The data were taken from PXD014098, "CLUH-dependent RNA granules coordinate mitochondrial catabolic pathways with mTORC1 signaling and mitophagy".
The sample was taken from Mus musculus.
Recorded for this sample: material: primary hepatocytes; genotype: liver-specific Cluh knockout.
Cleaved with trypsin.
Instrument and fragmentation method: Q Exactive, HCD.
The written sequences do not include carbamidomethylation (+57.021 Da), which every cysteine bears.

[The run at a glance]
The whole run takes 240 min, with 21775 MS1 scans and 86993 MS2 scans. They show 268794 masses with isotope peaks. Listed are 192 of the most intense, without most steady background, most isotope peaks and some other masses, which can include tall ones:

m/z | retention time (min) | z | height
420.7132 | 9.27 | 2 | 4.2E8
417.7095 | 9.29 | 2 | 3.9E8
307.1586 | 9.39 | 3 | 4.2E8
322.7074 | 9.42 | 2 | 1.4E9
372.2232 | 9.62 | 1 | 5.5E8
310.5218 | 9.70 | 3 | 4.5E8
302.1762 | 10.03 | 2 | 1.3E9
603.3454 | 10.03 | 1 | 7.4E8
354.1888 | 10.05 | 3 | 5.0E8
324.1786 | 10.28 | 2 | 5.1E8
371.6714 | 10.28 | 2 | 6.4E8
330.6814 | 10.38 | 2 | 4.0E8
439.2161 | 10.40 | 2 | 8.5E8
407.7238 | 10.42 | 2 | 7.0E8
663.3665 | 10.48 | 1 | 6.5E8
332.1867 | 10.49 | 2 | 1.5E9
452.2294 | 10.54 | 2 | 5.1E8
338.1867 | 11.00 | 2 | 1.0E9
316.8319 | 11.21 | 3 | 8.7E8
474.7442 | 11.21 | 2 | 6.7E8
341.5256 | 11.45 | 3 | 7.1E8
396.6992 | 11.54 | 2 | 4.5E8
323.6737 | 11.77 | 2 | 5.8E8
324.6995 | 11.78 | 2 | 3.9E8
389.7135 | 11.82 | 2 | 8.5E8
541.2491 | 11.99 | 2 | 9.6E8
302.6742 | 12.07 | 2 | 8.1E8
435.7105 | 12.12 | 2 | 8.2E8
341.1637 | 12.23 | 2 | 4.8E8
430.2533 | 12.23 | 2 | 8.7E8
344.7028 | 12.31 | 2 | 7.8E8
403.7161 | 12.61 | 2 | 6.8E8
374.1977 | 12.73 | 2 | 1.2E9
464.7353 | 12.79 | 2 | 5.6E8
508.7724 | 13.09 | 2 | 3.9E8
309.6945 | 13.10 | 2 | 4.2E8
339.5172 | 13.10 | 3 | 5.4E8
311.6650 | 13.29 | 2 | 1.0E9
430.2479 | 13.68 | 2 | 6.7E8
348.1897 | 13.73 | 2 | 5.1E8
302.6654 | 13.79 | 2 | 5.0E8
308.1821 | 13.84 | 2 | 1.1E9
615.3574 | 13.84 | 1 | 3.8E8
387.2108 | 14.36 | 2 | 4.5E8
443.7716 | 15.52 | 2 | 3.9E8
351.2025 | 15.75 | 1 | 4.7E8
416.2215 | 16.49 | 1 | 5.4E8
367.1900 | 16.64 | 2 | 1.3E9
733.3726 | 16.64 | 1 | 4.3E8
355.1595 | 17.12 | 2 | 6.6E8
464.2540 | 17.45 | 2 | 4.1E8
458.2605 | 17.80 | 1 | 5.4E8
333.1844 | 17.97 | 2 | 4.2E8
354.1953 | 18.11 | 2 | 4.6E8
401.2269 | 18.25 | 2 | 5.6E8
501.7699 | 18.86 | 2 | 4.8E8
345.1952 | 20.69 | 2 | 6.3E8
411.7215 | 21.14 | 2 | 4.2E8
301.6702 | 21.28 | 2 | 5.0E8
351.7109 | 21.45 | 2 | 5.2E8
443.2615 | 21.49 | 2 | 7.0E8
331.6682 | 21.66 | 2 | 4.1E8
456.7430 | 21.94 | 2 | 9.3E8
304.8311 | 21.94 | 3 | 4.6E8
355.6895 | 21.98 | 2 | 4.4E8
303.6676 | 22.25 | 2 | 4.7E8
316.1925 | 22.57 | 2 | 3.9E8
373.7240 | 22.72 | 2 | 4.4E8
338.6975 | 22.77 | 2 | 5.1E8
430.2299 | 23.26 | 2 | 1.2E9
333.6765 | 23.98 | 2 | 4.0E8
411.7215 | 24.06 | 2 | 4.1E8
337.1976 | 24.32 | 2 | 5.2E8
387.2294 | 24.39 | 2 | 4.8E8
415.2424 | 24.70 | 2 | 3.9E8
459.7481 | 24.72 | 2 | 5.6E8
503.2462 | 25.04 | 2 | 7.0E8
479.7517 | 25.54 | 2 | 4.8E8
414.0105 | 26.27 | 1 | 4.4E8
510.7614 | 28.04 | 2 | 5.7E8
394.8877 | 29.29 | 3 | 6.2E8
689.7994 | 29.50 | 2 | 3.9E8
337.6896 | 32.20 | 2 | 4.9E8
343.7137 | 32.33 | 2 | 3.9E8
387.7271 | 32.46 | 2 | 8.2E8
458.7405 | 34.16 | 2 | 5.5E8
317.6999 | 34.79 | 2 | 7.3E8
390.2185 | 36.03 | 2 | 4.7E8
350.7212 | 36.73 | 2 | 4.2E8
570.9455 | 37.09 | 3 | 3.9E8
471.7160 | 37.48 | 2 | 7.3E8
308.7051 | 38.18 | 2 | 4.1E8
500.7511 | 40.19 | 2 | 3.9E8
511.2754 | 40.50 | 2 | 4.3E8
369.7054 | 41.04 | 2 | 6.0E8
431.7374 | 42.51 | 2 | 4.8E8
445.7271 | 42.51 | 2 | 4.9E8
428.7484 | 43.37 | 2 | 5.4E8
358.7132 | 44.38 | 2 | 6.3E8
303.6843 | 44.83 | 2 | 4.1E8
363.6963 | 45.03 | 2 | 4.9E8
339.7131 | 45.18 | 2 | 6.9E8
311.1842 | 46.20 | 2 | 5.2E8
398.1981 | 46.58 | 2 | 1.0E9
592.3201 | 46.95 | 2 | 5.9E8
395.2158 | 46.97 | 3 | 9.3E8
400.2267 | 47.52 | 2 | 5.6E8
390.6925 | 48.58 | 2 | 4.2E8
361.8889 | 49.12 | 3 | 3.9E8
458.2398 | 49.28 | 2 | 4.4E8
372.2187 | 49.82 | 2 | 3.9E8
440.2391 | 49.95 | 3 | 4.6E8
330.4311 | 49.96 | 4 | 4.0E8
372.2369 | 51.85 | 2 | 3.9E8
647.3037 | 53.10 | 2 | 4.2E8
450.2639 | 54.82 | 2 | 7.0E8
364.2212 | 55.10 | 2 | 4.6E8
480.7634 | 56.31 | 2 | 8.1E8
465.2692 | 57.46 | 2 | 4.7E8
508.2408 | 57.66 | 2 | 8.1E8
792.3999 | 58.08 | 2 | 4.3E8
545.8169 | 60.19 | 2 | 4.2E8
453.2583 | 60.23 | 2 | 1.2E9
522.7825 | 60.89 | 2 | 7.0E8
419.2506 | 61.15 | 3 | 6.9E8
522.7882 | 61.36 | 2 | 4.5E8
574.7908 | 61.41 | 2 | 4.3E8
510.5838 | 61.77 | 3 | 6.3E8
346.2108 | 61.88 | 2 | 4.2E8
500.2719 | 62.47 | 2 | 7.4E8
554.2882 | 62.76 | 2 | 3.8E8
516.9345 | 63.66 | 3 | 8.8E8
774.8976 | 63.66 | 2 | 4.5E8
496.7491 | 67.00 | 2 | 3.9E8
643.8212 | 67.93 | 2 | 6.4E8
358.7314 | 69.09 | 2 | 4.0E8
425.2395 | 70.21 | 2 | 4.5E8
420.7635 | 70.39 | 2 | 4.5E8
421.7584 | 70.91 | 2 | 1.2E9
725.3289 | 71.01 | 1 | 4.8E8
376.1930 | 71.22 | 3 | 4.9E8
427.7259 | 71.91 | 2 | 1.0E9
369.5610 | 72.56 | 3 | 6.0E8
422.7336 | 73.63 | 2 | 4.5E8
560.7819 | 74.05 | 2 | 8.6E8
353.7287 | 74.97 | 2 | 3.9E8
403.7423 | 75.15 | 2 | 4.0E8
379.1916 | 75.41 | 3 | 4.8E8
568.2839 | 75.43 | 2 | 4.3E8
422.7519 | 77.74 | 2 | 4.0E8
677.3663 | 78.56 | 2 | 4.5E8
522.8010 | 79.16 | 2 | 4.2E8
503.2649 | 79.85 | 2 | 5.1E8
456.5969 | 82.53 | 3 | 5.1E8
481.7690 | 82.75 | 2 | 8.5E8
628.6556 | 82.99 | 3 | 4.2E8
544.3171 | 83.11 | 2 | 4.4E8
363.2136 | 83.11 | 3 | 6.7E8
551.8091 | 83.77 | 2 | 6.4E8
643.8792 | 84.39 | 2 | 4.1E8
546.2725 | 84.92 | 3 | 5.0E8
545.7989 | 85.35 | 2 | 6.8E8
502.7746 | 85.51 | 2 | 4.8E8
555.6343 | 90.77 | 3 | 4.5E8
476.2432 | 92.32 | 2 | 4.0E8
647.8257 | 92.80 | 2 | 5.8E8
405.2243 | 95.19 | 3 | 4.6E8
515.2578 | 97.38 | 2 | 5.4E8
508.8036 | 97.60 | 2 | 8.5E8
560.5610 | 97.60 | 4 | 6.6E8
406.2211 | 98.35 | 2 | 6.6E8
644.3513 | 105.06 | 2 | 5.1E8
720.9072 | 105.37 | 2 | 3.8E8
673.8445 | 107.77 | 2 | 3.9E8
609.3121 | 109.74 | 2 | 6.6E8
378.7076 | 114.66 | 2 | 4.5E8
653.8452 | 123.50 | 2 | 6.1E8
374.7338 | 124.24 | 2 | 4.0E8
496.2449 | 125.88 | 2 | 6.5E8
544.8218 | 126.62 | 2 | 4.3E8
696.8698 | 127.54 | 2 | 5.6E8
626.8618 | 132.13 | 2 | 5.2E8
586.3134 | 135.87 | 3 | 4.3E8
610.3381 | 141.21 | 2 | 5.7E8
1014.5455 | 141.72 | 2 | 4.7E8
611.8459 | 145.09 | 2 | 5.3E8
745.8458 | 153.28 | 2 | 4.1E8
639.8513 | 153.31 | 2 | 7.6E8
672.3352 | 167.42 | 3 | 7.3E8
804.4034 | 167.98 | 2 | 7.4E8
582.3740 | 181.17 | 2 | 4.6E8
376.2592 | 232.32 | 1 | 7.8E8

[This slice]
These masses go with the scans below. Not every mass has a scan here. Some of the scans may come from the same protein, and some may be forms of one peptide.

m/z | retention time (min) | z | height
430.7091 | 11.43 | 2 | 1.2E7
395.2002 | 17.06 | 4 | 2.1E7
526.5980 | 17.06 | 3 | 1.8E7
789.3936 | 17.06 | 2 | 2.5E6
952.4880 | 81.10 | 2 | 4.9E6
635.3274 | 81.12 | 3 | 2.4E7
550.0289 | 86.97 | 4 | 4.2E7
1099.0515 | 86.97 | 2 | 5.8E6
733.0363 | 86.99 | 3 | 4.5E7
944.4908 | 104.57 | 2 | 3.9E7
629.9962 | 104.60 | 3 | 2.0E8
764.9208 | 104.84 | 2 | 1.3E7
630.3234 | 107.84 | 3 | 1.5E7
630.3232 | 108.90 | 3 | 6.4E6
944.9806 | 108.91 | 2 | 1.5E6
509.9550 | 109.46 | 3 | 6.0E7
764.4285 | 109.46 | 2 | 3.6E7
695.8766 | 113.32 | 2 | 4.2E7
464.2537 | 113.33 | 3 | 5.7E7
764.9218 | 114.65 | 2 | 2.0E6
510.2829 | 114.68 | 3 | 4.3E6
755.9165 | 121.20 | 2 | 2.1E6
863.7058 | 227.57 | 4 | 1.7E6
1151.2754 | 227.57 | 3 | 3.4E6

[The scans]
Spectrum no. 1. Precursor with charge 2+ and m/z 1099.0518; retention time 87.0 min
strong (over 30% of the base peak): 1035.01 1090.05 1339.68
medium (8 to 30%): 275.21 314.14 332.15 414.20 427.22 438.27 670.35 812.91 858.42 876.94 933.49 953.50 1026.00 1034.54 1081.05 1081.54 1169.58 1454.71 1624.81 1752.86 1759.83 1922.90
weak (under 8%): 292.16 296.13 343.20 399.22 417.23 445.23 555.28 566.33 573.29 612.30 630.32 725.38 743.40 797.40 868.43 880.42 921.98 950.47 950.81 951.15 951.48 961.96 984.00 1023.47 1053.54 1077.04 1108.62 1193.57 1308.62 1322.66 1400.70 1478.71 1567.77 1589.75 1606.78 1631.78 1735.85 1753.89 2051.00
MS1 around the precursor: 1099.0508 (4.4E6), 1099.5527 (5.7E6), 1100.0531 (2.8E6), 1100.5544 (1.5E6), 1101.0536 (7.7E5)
Possible identities:
- ETTIQGLDGLSERCAQYKK [very high]
Annotated peaks:
- y2, 275.21
- internal YK, 292.16
- b3-H2O, 314.14
- b3, 332.15
- internal TIQ, 343.20
- internal LDGL, 399.22
- internal QGLD, 414.20
- a4, 417.23
- b4-H2O, 427.22
- y3, 438.27
- b4, 445.23
- b5-H2O, 555.28
- y4, 566.33
- b5, 573.29
- b6-H2O, 612.30
- b6, 630.32
- y11++, 670.35
- b7-H2O, 725.38
- b7, 743.40
- y6, 797.40
- y14++, 812.91
- b8, 858.42
- y15-NH3++, 868.43
- y15++, 876.94
- b16++, 880.42
- y16++, 933.49
- y7, 953.50
- b17++, 961.96
- y17++, 984.00
- b18++, 1026.00
- y18++, 1034.54
- precursor-H2O++, 1090.05
- y9, 1169.58
- y11-NH3, 1322.66
- y11, 1339.68
- b13, 1400.70
- y12, 1454.71
- y13, 1567.77
- y14-H2O, 1606.78
- y14, 1624.81
- b15, 1631.78
- y15-NH3, 1735.85
- y15, 1752.86
- b16, 1759.83
- b17, 1922.90
- b18, 2051.00

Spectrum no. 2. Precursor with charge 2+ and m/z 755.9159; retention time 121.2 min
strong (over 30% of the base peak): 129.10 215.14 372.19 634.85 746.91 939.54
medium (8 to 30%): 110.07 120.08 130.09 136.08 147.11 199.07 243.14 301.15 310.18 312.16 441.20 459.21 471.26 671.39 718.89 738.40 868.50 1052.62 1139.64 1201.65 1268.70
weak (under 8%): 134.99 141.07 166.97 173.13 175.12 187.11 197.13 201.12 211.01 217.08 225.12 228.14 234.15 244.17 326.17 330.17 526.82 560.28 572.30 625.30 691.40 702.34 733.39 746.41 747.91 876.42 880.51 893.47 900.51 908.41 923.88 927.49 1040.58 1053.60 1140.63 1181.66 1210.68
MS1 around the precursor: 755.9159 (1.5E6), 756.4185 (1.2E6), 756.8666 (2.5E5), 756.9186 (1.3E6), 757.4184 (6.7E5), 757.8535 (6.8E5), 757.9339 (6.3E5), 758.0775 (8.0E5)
Possible identities:
- ELSEIAQRIVAN(-17.03)GK [moderate]
Annotated peaks:
- y1-H2O, 129.10
- y1-NH3, 130.09
- y1, 147.11
- internal LS-CO, 173.13
- y2-NH3, 187.11
- internal SE-H2O, 199.07
- internal LS, 201.12
- a2, 215.14
- internal SE, 217.08
- b2-H2O, 225.12
- b2, 243.14
- y3, 301.15
- b3-H2O, 312.16
- b3, 330.17
- y4, 372.19
- b4-H2O, 441.20
- b4, 459.21
- y5, 471.26
- y10++, 526.82
- b5, 572.30
- y12++, 634.85
- y13++, 691.40
- precursor-H2O++, 746.91
- y8, 868.50
- b8, 927.49
- y9, 939.54
- b9, 1040.58
- y10, 1052.62
- b10, 1139.64
- y11, 1181.66
- b11, 1210.68
- y12, 1268.70

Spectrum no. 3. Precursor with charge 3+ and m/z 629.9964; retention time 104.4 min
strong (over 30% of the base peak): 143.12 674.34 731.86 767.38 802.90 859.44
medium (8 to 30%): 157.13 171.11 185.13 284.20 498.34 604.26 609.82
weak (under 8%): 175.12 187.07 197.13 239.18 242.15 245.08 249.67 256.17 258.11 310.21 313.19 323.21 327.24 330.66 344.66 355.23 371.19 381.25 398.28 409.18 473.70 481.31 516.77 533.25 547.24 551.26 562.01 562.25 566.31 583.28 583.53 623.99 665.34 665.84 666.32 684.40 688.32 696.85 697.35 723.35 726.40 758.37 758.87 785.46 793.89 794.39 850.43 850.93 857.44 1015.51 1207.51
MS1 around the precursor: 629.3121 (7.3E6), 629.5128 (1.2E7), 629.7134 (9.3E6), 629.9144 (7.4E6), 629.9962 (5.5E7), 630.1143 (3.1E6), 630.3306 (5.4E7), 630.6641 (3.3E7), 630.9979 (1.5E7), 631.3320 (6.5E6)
Possible identities:
- GILAADESVGTMGNRLQR [very high]
Annotated peaks:
- a2, 143.12
- internal LA-CO, 157.13
- b2, 171.11
- y1, 175.12
- internal LA, 185.13
- internal AD, 187.07
- internal LQ, 242.15
- internal DE, 245.08
- internal LAA, 256.17
- internal AAD, 258.11
- b3, 284.20
- a4, 327.24
- b4, 355.23
- internal LAAD, 371.19
- y9++, 516.77
- y10++, 566.31
- y11++, 609.82
- precursor-H2O+++, 623.99
- y12-H2O++, 665.34
- y12-H2O++ M+1, 665.84
- y12++, 674.34
- y13-NH3++, 723.35
- y6-NH3, 726.40
- y13++, 731.86
- y14-H2O++, 758.37
- y14-NH3++, 758.87
- y14++, 767.38
- y15-H2O++, 793.89
- y15-NH3++, 794.39
- y15++, 802.90
- y16-H2O++, 850.43
- y16-NH3++, 850.93
- b17++, 857.44
- y16++, 859.44
- y9-NH3, 1015.51

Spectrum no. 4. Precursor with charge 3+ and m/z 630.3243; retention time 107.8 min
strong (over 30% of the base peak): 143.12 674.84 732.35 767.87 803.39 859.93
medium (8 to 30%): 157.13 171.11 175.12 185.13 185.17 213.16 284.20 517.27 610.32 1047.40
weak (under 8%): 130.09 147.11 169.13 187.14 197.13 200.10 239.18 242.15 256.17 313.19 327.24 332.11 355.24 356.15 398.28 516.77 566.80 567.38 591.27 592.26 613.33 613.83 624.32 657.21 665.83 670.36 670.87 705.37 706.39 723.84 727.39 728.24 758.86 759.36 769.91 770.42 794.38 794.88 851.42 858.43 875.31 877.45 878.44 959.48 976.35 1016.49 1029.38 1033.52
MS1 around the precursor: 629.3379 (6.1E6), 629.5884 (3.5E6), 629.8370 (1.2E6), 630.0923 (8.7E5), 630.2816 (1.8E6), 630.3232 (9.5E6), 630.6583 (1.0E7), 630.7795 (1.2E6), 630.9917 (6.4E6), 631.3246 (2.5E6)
Against scan 3, this peptide measures about 0.98 Da heavier. The peaks in common include scan 3's b2, b3, b4 and y1. Moved by the same mass, divided by the ion's charge: scan 3's y9++ to 517.27, y10++ to 566.80, y11++ to 610.32, y12++ to 674.84, y13++ to 732.35.
Possible identities:
- GILAADESVGTMGNRLQ(+0.98)R [moderate]
- GILAADESVGTMGN(+0.98)RLQR [very low]
Annotated peaks for the first candidate:
- a2, 143.12
- internal LA-CO, 157.13
- b2, 171.11
- y1, 175.12
- internal LA, 185.13
- internal LAA, 256.17
- b3, 284.20
- a4, 327.24
- internal DES, 332.11
- b4, 355.24
- y9++, 517.27
- y10++, 566.80
- y11++, 610.32
- precursor-H2O+++, 624.32
- y12-H2O++, 665.83
- y5-NH3, 670.36
- y12++, 674.84
- y13-NH3++, 723.84
- y6-NH3, 727.39
- y13++, 732.35
- y14-H2O++, 758.86
- y14-NH3++, 759.36
- y14++, 767.87
- y15-H2O++, 794.38
- y15-H2O++ M+1, 794.88
- y15++, 803.39
- y16-NH3++, 851.42
- y7-NH3, 858.43
- y16++, 859.93
- y8-NH3, 959.48
- y9-NH3, 1016.49
- y9, 1033.52

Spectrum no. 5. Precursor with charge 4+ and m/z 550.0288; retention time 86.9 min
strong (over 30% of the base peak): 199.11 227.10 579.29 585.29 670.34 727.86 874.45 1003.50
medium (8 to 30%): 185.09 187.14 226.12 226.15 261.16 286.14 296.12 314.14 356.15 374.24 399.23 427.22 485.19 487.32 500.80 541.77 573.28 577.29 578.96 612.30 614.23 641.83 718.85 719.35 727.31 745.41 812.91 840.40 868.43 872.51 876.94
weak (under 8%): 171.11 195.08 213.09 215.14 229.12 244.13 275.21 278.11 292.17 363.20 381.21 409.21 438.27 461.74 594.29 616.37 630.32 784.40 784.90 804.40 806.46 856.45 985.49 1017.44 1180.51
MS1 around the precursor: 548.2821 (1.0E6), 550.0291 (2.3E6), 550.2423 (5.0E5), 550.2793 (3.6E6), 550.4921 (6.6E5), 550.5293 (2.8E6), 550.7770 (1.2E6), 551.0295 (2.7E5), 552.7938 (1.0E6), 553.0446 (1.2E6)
Same neutral mass as scan 1, at another charge and at about the same time. Shared peaks include scan 1's b5, b6, y2, y3, y11++, y14++ and y15++.
Possible identities:
- ETTIQGLDGLSERCAQYKK [very high]
Annotated peaks:
- b2-H2O, 213.09
- y2, 275.21
- internal GLD, 286.14
- b3-H2O, 314.14
- internal LDGL, 399.23
- b4-H2O, 427.22
- y3, 438.27
- y8++, 541.77
- b5, 573.28
- y9++, 585.29
- b6-H2O, 612.30
- b6, 630.32
- y10++, 641.83
- y11++, 670.34
- y12-H2O++, 718.85
- y12-NH3++, 719.35
- y12++, 727.86
- y13++, 784.40
- y13++ M+1, 784.90
- y14-NH3++, 804.40
- y14++, 812.91
- y15-NH3++, 868.43
- y15++, 876.94

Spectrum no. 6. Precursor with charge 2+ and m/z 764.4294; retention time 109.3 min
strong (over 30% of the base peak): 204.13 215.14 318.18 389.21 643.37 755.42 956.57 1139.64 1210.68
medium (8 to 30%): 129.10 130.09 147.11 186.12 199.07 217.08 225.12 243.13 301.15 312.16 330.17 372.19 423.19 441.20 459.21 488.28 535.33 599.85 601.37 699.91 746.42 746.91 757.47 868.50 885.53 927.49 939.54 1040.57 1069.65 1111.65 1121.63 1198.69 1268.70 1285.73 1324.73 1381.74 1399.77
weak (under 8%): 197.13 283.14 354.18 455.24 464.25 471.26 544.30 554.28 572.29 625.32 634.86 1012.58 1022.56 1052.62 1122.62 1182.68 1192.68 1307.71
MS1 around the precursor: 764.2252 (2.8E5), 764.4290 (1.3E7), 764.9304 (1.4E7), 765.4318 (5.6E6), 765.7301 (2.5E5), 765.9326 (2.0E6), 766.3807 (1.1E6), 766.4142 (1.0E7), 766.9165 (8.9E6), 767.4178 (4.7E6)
Possible identities:
- ELSEIAQRIVANGK [very high]
Annotated peaks:
- y1-H2O, 129.10
- y1-NH3, 130.09
- y1, 147.11
- y2-H2O, 186.12
- internal SE-H2O, 199.07
- y2, 204.13
- a2, 215.14
- internal SE, 217.08
- b2-H2O, 225.12
- b2, 243.13
- y3-NH3, 301.15
- b3-H2O, 312.16
- y3, 318.18
- b3, 330.17
- y4-NH3, 372.19
- y4, 389.21
- b4-H2O, 441.20
- b8-H2O++, 455.24
- b4, 459.21
- b8++, 464.25
- y5-NH3, 471.26
- y5, 488.28
- y10++, 535.33
- a5, 544.30
- b5-H2O, 554.28
- b5, 572.29
- y11++, 599.85
- y6, 601.37
- b6-H2O, 625.32
- y12-NH3++, 634.86
- y12++, 643.37
- y13++, 699.91
- precursor-H2O++, 755.42
- y7, 757.47
- y8-NH3, 868.50
- y8, 885.53
- b8, 927.49
- y9-NH3, 939.54
- y9, 956.57
- a9, 1012.58
- b9-H2O, 1022.56
- b9, 1040.57
- y10-NH3, 1052.62
- y10, 1069.65
- a10, 1111.65
- b10-H2O, 1121.63
- b10-NH3, 1122.62
- b10, 1139.64
- a11, 1182.68
- b11-H2O, 1192.68
- y11, 1198.69
- b11, 1210.68
- y12-NH3, 1268.70
- y12, 1285.73
- b12, 1324.73
- b13, 1381.74

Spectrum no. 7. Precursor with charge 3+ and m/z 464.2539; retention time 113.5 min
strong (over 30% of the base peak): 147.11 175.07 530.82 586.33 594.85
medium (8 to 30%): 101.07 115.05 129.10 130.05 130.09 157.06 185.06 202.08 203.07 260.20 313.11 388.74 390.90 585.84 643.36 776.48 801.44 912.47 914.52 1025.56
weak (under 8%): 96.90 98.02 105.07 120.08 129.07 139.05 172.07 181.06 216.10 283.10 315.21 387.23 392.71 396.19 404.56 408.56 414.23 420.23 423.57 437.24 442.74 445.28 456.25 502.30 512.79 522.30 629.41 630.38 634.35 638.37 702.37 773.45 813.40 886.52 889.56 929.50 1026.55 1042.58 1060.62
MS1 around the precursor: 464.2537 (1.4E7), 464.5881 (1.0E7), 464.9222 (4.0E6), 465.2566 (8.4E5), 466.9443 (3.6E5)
Possible identities:
- DSQGNLFRNVLK [very high]
Annotated peaks:
- immonium Q, 101.07
- immonium F, 120.08
- y1-H2O, 129.10
- y1-NH3, 130.09
- y1, 147.11
- internal GN, 172.07
- a2, 175.07
- b2-H2O, 185.06
- b2, 203.07
- internal SQ, 216.10
- y2, 260.20
- b3-H2O, 313.11
- y5++, 315.21
- y6++, 388.74
- y7++, 445.28
- y8++, 502.30
- y9-NH3++, 522.30
- y9++, 530.82
- y10-NH3++, 586.33
- y10++, 594.85
- y5, 629.41
- y11++, 638.37
- y6, 776.48
- y7, 889.56
- y9, 1060.62

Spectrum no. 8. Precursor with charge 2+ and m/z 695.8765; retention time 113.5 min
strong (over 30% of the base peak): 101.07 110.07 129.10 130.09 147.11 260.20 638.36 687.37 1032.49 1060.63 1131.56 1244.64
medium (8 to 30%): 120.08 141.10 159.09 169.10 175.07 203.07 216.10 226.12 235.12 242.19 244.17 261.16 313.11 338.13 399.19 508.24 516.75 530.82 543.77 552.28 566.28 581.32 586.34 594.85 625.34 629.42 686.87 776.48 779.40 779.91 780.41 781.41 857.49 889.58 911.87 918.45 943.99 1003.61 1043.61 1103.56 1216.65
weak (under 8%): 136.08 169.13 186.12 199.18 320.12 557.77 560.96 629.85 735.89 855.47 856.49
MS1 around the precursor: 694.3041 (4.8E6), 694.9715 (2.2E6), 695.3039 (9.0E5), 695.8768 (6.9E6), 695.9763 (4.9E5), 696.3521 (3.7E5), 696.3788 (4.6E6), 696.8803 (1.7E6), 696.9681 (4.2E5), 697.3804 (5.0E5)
Same neutral mass as scan 7, at another charge and at about the same time. Recurring here: that scan's y1, y2, y5, y6, y9, y9++, y10++ and y11++.
Possible identities:
- DSQGNLFRNVLK [very high]
Annotated peaks:
- immonium Q, 101.07
- immonium F, 120.08
- y1-H2O, 129.10
- y1-NH3, 130.09
- y1, 147.11
- a2, 175.07
- b2, 203.07
- internal SQ, 216.10
- y2-H2O, 242.19
- y2, 260.20
- b3-H2O, 313.11
- b9-NH3++, 508.24
- b9++, 516.75
- y9++, 530.82
- b10-NH3++, 557.77
- b10++, 566.28
- y10-NH3++, 586.34
- y10++, 594.85
- y5, 629.42
- y11-NH3++, 629.85
- y11++, 638.36
- precursor-H2O++, 686.87
- precursor-NH3++, 687.37
- y6, 776.48
- b8, 918.45
- y8, 1003.61
- b9, 1032.49
- y9-NH3, 1043.61
- y9, 1060.63
- a10, 1103.56
- b10, 1131.56
- a11, 1216.65
- b11, 1244.64

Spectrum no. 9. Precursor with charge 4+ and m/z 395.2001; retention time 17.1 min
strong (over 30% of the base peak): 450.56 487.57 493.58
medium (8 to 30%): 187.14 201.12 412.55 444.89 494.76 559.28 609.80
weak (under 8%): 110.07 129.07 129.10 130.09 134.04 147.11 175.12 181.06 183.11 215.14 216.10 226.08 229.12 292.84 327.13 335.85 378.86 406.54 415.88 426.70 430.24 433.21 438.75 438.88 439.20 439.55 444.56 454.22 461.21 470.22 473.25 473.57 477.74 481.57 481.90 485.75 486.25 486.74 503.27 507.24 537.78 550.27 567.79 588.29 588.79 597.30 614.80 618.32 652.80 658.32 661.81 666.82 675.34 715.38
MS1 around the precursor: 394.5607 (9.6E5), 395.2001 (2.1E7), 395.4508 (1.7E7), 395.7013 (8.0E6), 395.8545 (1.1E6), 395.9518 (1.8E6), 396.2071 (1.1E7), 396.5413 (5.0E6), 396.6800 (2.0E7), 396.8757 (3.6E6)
Possible identities:
- VENTEENRRQFR [very high]
Annotated peaks:
- y1, 175.12
- a2, 201.12
- internal NT, 216.10
- b2, 229.12
- y6+++, 292.84
- y7+++, 335.85
- y8+++, 378.86
- y9+++, 412.55
- y6-NH3++, 430.24
- y6++, 438.75
- y10+++, 450.56
- y11+++, 493.58
- y7-NH3++, 494.76
- y7++, 503.27
- y8-NH3++, 559.28
- y8++, 567.79
- y9-NH3++, 609.80
- y9++, 618.32
- y10-NH3++, 666.82
- y10++, 675.34

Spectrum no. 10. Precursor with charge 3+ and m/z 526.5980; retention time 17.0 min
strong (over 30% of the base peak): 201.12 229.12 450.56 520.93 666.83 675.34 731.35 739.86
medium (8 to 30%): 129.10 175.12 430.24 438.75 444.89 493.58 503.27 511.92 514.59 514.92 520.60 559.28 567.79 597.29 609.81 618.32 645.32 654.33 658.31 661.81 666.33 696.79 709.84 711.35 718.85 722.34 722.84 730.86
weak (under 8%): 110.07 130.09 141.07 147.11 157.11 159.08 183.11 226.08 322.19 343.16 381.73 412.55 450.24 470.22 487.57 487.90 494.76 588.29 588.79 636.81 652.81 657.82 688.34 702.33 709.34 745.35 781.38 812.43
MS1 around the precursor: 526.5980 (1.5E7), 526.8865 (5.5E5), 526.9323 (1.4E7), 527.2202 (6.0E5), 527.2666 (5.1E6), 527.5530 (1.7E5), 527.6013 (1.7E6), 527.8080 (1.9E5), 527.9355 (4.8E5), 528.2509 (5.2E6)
Same neutral mass as scan 9, at another charge and at about the same time. The peaks in common include scan 9's y6++, y7++, y8++, y9++, y9+++, y10++, y10+++ and y11+++.
Possible identities:
- VENTEENRRQFR [very high]
Annotated peaks:
- y1-H2O, 157.11
- y1, 175.12
- a2, 201.12
- b2, 229.12
- y2, 322.19
- b3, 343.16
- y5++, 381.73
- y9+++, 412.55
- y6-NH3++, 430.24
- y6++, 438.75
- y3, 450.24
- y10+++, 450.56
- y11+++, 493.58
- y7-NH3++, 494.76
- y7++, 503.27
- precursor-H2O+++, 520.60
- precursor-NH3+++, 520.93
- y8-NH3++, 559.28
- y8++, 567.79
- y9-NH3++, 609.81
- y9++, 618.32
- y10-H2O++, 666.33
- y10-NH3++, 666.83
- y10++, 675.34
- b11++, 702.33
- y11-H2O++, 730.86
- y11-NH3++, 731.35
- y11++, 739.86

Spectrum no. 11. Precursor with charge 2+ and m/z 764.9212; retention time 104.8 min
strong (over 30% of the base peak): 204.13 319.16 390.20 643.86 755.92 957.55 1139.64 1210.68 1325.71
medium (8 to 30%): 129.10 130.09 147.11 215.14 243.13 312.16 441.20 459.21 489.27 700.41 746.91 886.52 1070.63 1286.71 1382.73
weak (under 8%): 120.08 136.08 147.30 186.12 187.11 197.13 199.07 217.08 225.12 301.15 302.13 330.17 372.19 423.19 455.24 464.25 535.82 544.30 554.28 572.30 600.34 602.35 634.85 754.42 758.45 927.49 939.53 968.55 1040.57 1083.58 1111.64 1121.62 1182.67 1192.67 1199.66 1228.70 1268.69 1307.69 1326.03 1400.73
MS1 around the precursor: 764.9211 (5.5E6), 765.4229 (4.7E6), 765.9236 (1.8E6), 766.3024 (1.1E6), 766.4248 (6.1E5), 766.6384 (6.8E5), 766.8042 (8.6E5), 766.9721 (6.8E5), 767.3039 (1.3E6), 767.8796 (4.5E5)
Against scan 6, the neutral mass is about 0.98 Da heavier. Recurring here: that scan's b5, b8, b8++, b9, b10, b11, y1 and y2. Moved by the same mass: that scan's b12 to 1325.71, b13 to 1382.73, y3 to 319.16, y4 to 390.20, y5 to 489.27.
Possible identities:
- ELSEIAQRIVAN(+0.98)GK [very high]
Annotated peaks:
- y1-H2O, 129.10
- y1-NH3, 130.09
- y1, 147.11
- y2-H2O, 186.12
- y2-NH3, 187.11
- internal SE-H2O, 199.07
- y2, 204.13
- a2, 215.14
- internal SE, 217.08
- b2-H2O, 225.12
- b2, 243.13
- y3-H2O, 301.15
- y3-NH3, 302.13
- b3-H2O, 312.16
- y3, 319.16
- b3, 330.17
- y4-H2O, 372.19
- y4, 390.20
- b4-H2O, 441.20
- b8-H2O++, 455.24
- b4, 459.21
- b8++, 464.25
- y5, 489.27
- y10++, 535.82
- a5, 544.30
- b5-H2O, 554.28
- b5, 572.30
- y11++, 600.34
- y6, 602.35
- y12-H2O++, 634.85
- y12++, 643.86
- precursor-H2O++, 755.92
- y7, 758.45
- y8, 886.52
- b8, 927.49
- y9, 957.55
- b9, 1040.57
- y10, 1070.63
- b10, 1139.64
- b11-H2O, 1192.67
- y11, 1199.66
- b11, 1210.68
- y12-H2O, 1268.69
- y12, 1286.71
- b12-H2O, 1307.69
- b12, 1325.71
- b13, 1382.73

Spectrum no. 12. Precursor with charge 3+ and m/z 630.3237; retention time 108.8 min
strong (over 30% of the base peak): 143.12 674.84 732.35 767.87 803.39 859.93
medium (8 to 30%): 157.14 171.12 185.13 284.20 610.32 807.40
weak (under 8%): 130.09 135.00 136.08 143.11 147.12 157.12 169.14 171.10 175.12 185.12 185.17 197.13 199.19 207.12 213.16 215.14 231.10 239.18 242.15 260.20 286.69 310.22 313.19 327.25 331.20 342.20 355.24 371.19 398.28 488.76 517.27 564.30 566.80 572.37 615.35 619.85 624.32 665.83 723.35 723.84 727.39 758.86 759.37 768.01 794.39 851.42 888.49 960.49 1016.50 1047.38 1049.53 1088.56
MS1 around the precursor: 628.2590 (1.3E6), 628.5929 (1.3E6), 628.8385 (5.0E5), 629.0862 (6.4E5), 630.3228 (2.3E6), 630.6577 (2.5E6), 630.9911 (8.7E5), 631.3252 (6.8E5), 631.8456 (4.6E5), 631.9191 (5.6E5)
Against scan 3, the neutral mass is about 0.98 Da heavier. Shared peaks include scan 3's b4. Shifted by that mass, divided by the ion's charge: that scan's y9++ to 517.27, y10++ to 566.80, y11++ to 610.32, y12++ to 674.84, y13++ to 732.35.
Possible identities:
- GILAADESVGTMGN(+0.98)RLQR [high]
- GILAADESVGTMGNRLQ(+0.98)R [very low]
Annotated peaks for the first candidate:
- b4, 355.24
- internal LAAD, 371.19
- y8++, 488.76
- y9++, 517.27
- y10++, 566.80
- y4, 572.37
- y11++, 610.32
- precursor-H2O+++, 624.32
- y12-H2O++, 665.83
- y12++, 674.84
- y13-H2O++, 723.35
- y13-NH3++, 723.84
- y6-NH3, 727.39
- y13++, 732.35
- y14-H2O++, 758.86
- y14-H2O++ M+1, 759.37
- y14++, 767.87
- y15-H2O++, 794.39
- y15++, 803.39
- y16-NH3++, 851.42
- y16++, 859.93
- y9-NH3, 1016.50

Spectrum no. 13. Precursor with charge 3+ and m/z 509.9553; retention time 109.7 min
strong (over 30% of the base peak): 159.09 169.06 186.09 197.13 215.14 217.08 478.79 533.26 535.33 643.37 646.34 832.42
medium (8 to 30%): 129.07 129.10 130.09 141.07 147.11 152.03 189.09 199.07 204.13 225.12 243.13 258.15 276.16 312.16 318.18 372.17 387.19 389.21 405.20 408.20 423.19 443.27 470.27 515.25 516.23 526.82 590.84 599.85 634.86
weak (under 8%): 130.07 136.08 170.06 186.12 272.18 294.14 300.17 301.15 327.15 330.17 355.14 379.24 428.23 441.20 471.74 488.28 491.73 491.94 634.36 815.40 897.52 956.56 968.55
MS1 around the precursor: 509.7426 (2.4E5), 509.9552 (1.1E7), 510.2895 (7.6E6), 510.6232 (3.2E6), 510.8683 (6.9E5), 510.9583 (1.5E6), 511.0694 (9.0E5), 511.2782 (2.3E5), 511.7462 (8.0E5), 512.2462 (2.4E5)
The same neutral mass as scan 6, at another charge and at about the same time. Shared peaks include that scan's y2, y3, y4, y5, y9, y10++, y11++ and y12++.
Possible identities:
- ELSEIAQRIVANGK [very high]
Annotated peaks:
- y1-H2O, 129.10
- y1-NH3, 130.09
- y1, 147.11
- internal AN, 186.09
- y2-H2O, 186.12
- internal SE-CO, 189.09
- internal SE-H2O, 199.07
- y2, 204.13
- a2, 215.14
- internal SE, 217.08
- b2-H2O, 225.12
- b2, 243.13
- y3-NH3, 301.15
- b3-H2O, 312.16
- y3, 318.18
- b3, 330.17
- y7++, 379.24
- y4, 389.21
- b4-H2O, 441.20
- y8++, 443.27
- y9-NH3++, 470.27
- y9++, 478.79
- y5, 488.28
- y10-NH3++, 526.82
- y10++, 535.33
- y11-H2O++, 590.84
- y11++, 599.85
- y12-H2O++, 634.36
- y12-NH3++, 634.86
- y12++, 643.37
- y9, 956.56

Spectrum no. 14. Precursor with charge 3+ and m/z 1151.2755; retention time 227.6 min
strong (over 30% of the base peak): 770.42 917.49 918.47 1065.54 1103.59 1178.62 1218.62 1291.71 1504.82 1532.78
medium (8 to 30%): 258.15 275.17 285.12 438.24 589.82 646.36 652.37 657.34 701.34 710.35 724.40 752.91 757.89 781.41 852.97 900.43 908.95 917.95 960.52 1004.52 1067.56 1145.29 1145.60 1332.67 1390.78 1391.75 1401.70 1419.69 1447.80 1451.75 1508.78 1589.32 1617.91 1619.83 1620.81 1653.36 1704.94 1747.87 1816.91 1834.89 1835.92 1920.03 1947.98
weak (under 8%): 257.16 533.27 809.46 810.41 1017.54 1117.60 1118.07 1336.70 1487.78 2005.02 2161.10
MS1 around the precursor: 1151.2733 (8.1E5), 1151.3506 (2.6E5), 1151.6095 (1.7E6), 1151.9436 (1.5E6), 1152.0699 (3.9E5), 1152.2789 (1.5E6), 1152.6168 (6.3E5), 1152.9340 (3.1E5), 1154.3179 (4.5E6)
Possible identities:
- (-17.03)-QFRELLFSVDNSISQSIGGVILFHETLYQK [high]
Annotated peaks:
- y2-H2O, 257.16
- y2-NH3, 258.15
- y2, 275.17
- y3, 438.24
- y8++, 533.27
- y9++, 589.82
- y10++, 646.36
- y5, 652.37
- b5, 657.34
- b12-H2O++, 701.34
- b12++, 710.35
- y12++, 724.40
- y13++, 752.91
- b13-H2O++, 757.89
- b6, 770.42
- y6, 781.41
- y14++, 809.46
- b14++, 810.41
- y15++, 852.97
- b16-H2O++, 908.95
- b7, 917.49
- b16++, 917.95
- y7, 918.47
- y17++, 960.52
- b8, 1004.52
- y8, 1065.54
- b9, 1103.59
- y20++, 1117.60
- precursor-NH3+++, 1145.60
- y9, 1178.62
- b10, 1218.62
- y10, 1291.71
- b11, 1332.67
- y11, 1390.78
- b12, 1419.69
- y12, 1447.80
- y13-NH3, 1487.78
- y13, 1504.82
- b13, 1532.78
- b28++, 1589.32
- y14, 1617.91
- b29++, 1653.36
- y15, 1704.94
- b15, 1747.87
- b16, 1834.89
- y17, 1920.03
- b17, 1947.98
- b18, 2005.02
- b20, 2161.10

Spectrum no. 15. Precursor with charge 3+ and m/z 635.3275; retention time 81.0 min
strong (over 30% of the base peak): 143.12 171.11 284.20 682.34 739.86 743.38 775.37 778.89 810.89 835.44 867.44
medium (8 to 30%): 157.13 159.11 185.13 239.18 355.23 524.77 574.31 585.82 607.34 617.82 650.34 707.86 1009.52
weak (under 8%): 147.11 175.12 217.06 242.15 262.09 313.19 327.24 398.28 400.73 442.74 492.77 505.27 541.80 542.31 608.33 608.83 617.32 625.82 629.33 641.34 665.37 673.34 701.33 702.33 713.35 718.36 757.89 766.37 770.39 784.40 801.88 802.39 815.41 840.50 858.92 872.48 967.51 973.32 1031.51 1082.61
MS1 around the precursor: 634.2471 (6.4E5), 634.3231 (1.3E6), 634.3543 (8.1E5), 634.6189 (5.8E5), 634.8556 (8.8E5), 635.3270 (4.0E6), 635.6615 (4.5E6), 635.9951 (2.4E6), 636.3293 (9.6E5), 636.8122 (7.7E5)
Relative to scan 3, the neutral mass is about 15.99 Da heavier. Recurring here: scan 3's b2, b3, b4 and y1. Shifted by that mass, divided by the ion's charge: scan 3's y9++ to 524.77, y10++ to 574.31, y11++ to 617.82, y12++ to 682.34, y13++ to 739.86.
Possible identities:
- GILAADESVGTM(+15.99)GNRLQR [very high]
Annotated peaks:
- a2, 143.12
- internal LA-CO, 157.13
- b2, 171.11
- y1, 175.12
- internal LA, 185.13
- internal LQ, 242.15
- b3, 284.20
- a4, 327.24
- b4, 355.23
- y9-CH4SO++, 492.77
- y9++, 524.77
- y10-CH4SO++, 542.31
- y10++, 574.31
- y11-CH4SO++, 585.82
- y11++, 617.82
- precursor-H2O+++, 629.33
- y12-CH4SO++, 650.34
- y12-H2O++, 673.34
- y12++, 682.34
- y13-CH4SO++, 707.86
- y13++, 739.86
- y14-CH4SO++, 743.38
- y14-H2O++, 766.37
- y14++, 775.37
- y15-CH4SO++, 778.89
- y15-H2O++, 801.88
- y15-NH3++, 802.39
- y15++, 810.89
- y16-CH4SO++, 835.44
- y16-NH3++, 858.92
- y16++, 867.44
- y9-NH3, 1031.51

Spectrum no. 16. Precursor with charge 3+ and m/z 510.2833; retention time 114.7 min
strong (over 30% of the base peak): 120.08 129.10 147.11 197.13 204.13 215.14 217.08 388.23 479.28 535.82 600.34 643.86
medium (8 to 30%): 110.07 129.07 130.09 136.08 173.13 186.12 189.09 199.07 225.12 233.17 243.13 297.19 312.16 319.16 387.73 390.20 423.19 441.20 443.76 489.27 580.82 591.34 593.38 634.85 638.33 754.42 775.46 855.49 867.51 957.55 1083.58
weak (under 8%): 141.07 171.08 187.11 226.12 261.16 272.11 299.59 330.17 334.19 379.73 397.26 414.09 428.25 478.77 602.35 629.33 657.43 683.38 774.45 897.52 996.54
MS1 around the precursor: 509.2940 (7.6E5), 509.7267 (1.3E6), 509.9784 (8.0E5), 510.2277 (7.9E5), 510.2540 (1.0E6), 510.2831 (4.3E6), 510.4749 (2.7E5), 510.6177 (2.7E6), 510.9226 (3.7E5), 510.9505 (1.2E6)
Same neutral mass as scan 11, at another charge, but 10 min later. Recurring here: scan 11's y3, y4, y5, y6, y9, y10++, y11++ and y12++.
Possible identities:
- ELSEIAQRIVAN(+0.98)GK [very high]
Annotated peaks:
- y1-H2O, 129.10
- y1-NH3, 130.09
- y1, 147.11
- y2-H2O, 186.12
- y2-NH3, 187.11
- internal SE-CO, 189.09
- internal SE-H2O, 199.07
- y2, 204.13
- a2, 215.14
- internal SE, 217.08
- b2-H2O, 225.12
- b2, 243.13
- b3-H2O, 312.16
- y3, 319.16
- b3, 330.17
- y7++, 379.73
- y4, 390.20
- b4-H2O, 441.20
- y8++, 443.76
- y9++, 479.28
- y5, 489.27
- y10++, 535.82
- y11-H2O++, 591.34
- y11++, 600.34
- y6, 602.35
- y12-H2O++, 634.85
- y12++, 643.86
- y9, 957.55

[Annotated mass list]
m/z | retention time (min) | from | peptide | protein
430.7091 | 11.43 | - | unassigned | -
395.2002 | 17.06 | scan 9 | VENTEENRRQFR | Aldob
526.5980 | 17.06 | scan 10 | VENTEENRRQFR | Aldob
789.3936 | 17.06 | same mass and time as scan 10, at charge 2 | VENTEENRRQFR | Aldob
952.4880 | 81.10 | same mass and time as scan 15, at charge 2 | GILAADESVGTM(+15.99)GNRLQR | Aldob
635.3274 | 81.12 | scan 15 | GILAADESVGTM(+15.99)GNRLQR | Aldob
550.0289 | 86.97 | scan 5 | ETTIQGLDGLSERCAQYKK | Aldob
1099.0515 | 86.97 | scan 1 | ETTIQGLDGLSERCAQYKK | Aldob
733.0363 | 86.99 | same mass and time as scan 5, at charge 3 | ETTIQGLDGLSERCAQYKK | Aldob
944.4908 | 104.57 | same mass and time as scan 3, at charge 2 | GILAADESVGTMGNRLQR | Aldob
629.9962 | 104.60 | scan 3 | GILAADESVGTMGNRLQR | Aldob
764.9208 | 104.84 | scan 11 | ELSEIAQRIVAN(+0.98)GK | Aldob
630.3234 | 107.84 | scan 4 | GILAADESVGTMGNRLQ(+0.98)R (site uncertain) | Aldob
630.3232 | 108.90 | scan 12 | GILAADESVGTMGN(+0.98)RLQR (site uncertain) | Aldob
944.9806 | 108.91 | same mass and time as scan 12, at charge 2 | GILAADESVGTMGN(+0.98)RLQR (site uncertain) | Aldob
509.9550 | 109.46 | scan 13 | ELSEIAQRIVANGK | Aldob
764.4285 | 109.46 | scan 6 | ELSEIAQRIVANGK | Aldob
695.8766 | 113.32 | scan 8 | DSQGNLFRNVLK | Aldob
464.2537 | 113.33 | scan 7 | DSQGNLFRNVLK | Aldob
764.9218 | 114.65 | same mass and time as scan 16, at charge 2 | ELSEIAQRIVAN(+0.98)GK | Aldob
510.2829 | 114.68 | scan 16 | ELSEIAQRIVAN(+0.98)GK | Aldob
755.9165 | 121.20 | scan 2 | ELSEIAQRIVAN(-17.03)GK (uncertain) | Aldob, if the peptide is right
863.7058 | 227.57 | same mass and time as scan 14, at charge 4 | (-17.03)-QFRELLFSVDNSISQSIGGVILFHETLYQK | Aldob
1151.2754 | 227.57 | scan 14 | (-17.03)-QFRELLFSVDNSISQSIGGVILFHETLYQK | Aldob

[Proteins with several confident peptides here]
- Scans 1, 3, 4, 5, 6, 7, 8, 9, 10, 11, 12, 13, 14, 15 and 16: 6 peptides of Fructose-bisphosphate aldolase B (Aldob, Q91Y97). These scans cover residues 15-46, 49-99 and 122-140 of its 364 residues. Scan 2 may belong here too.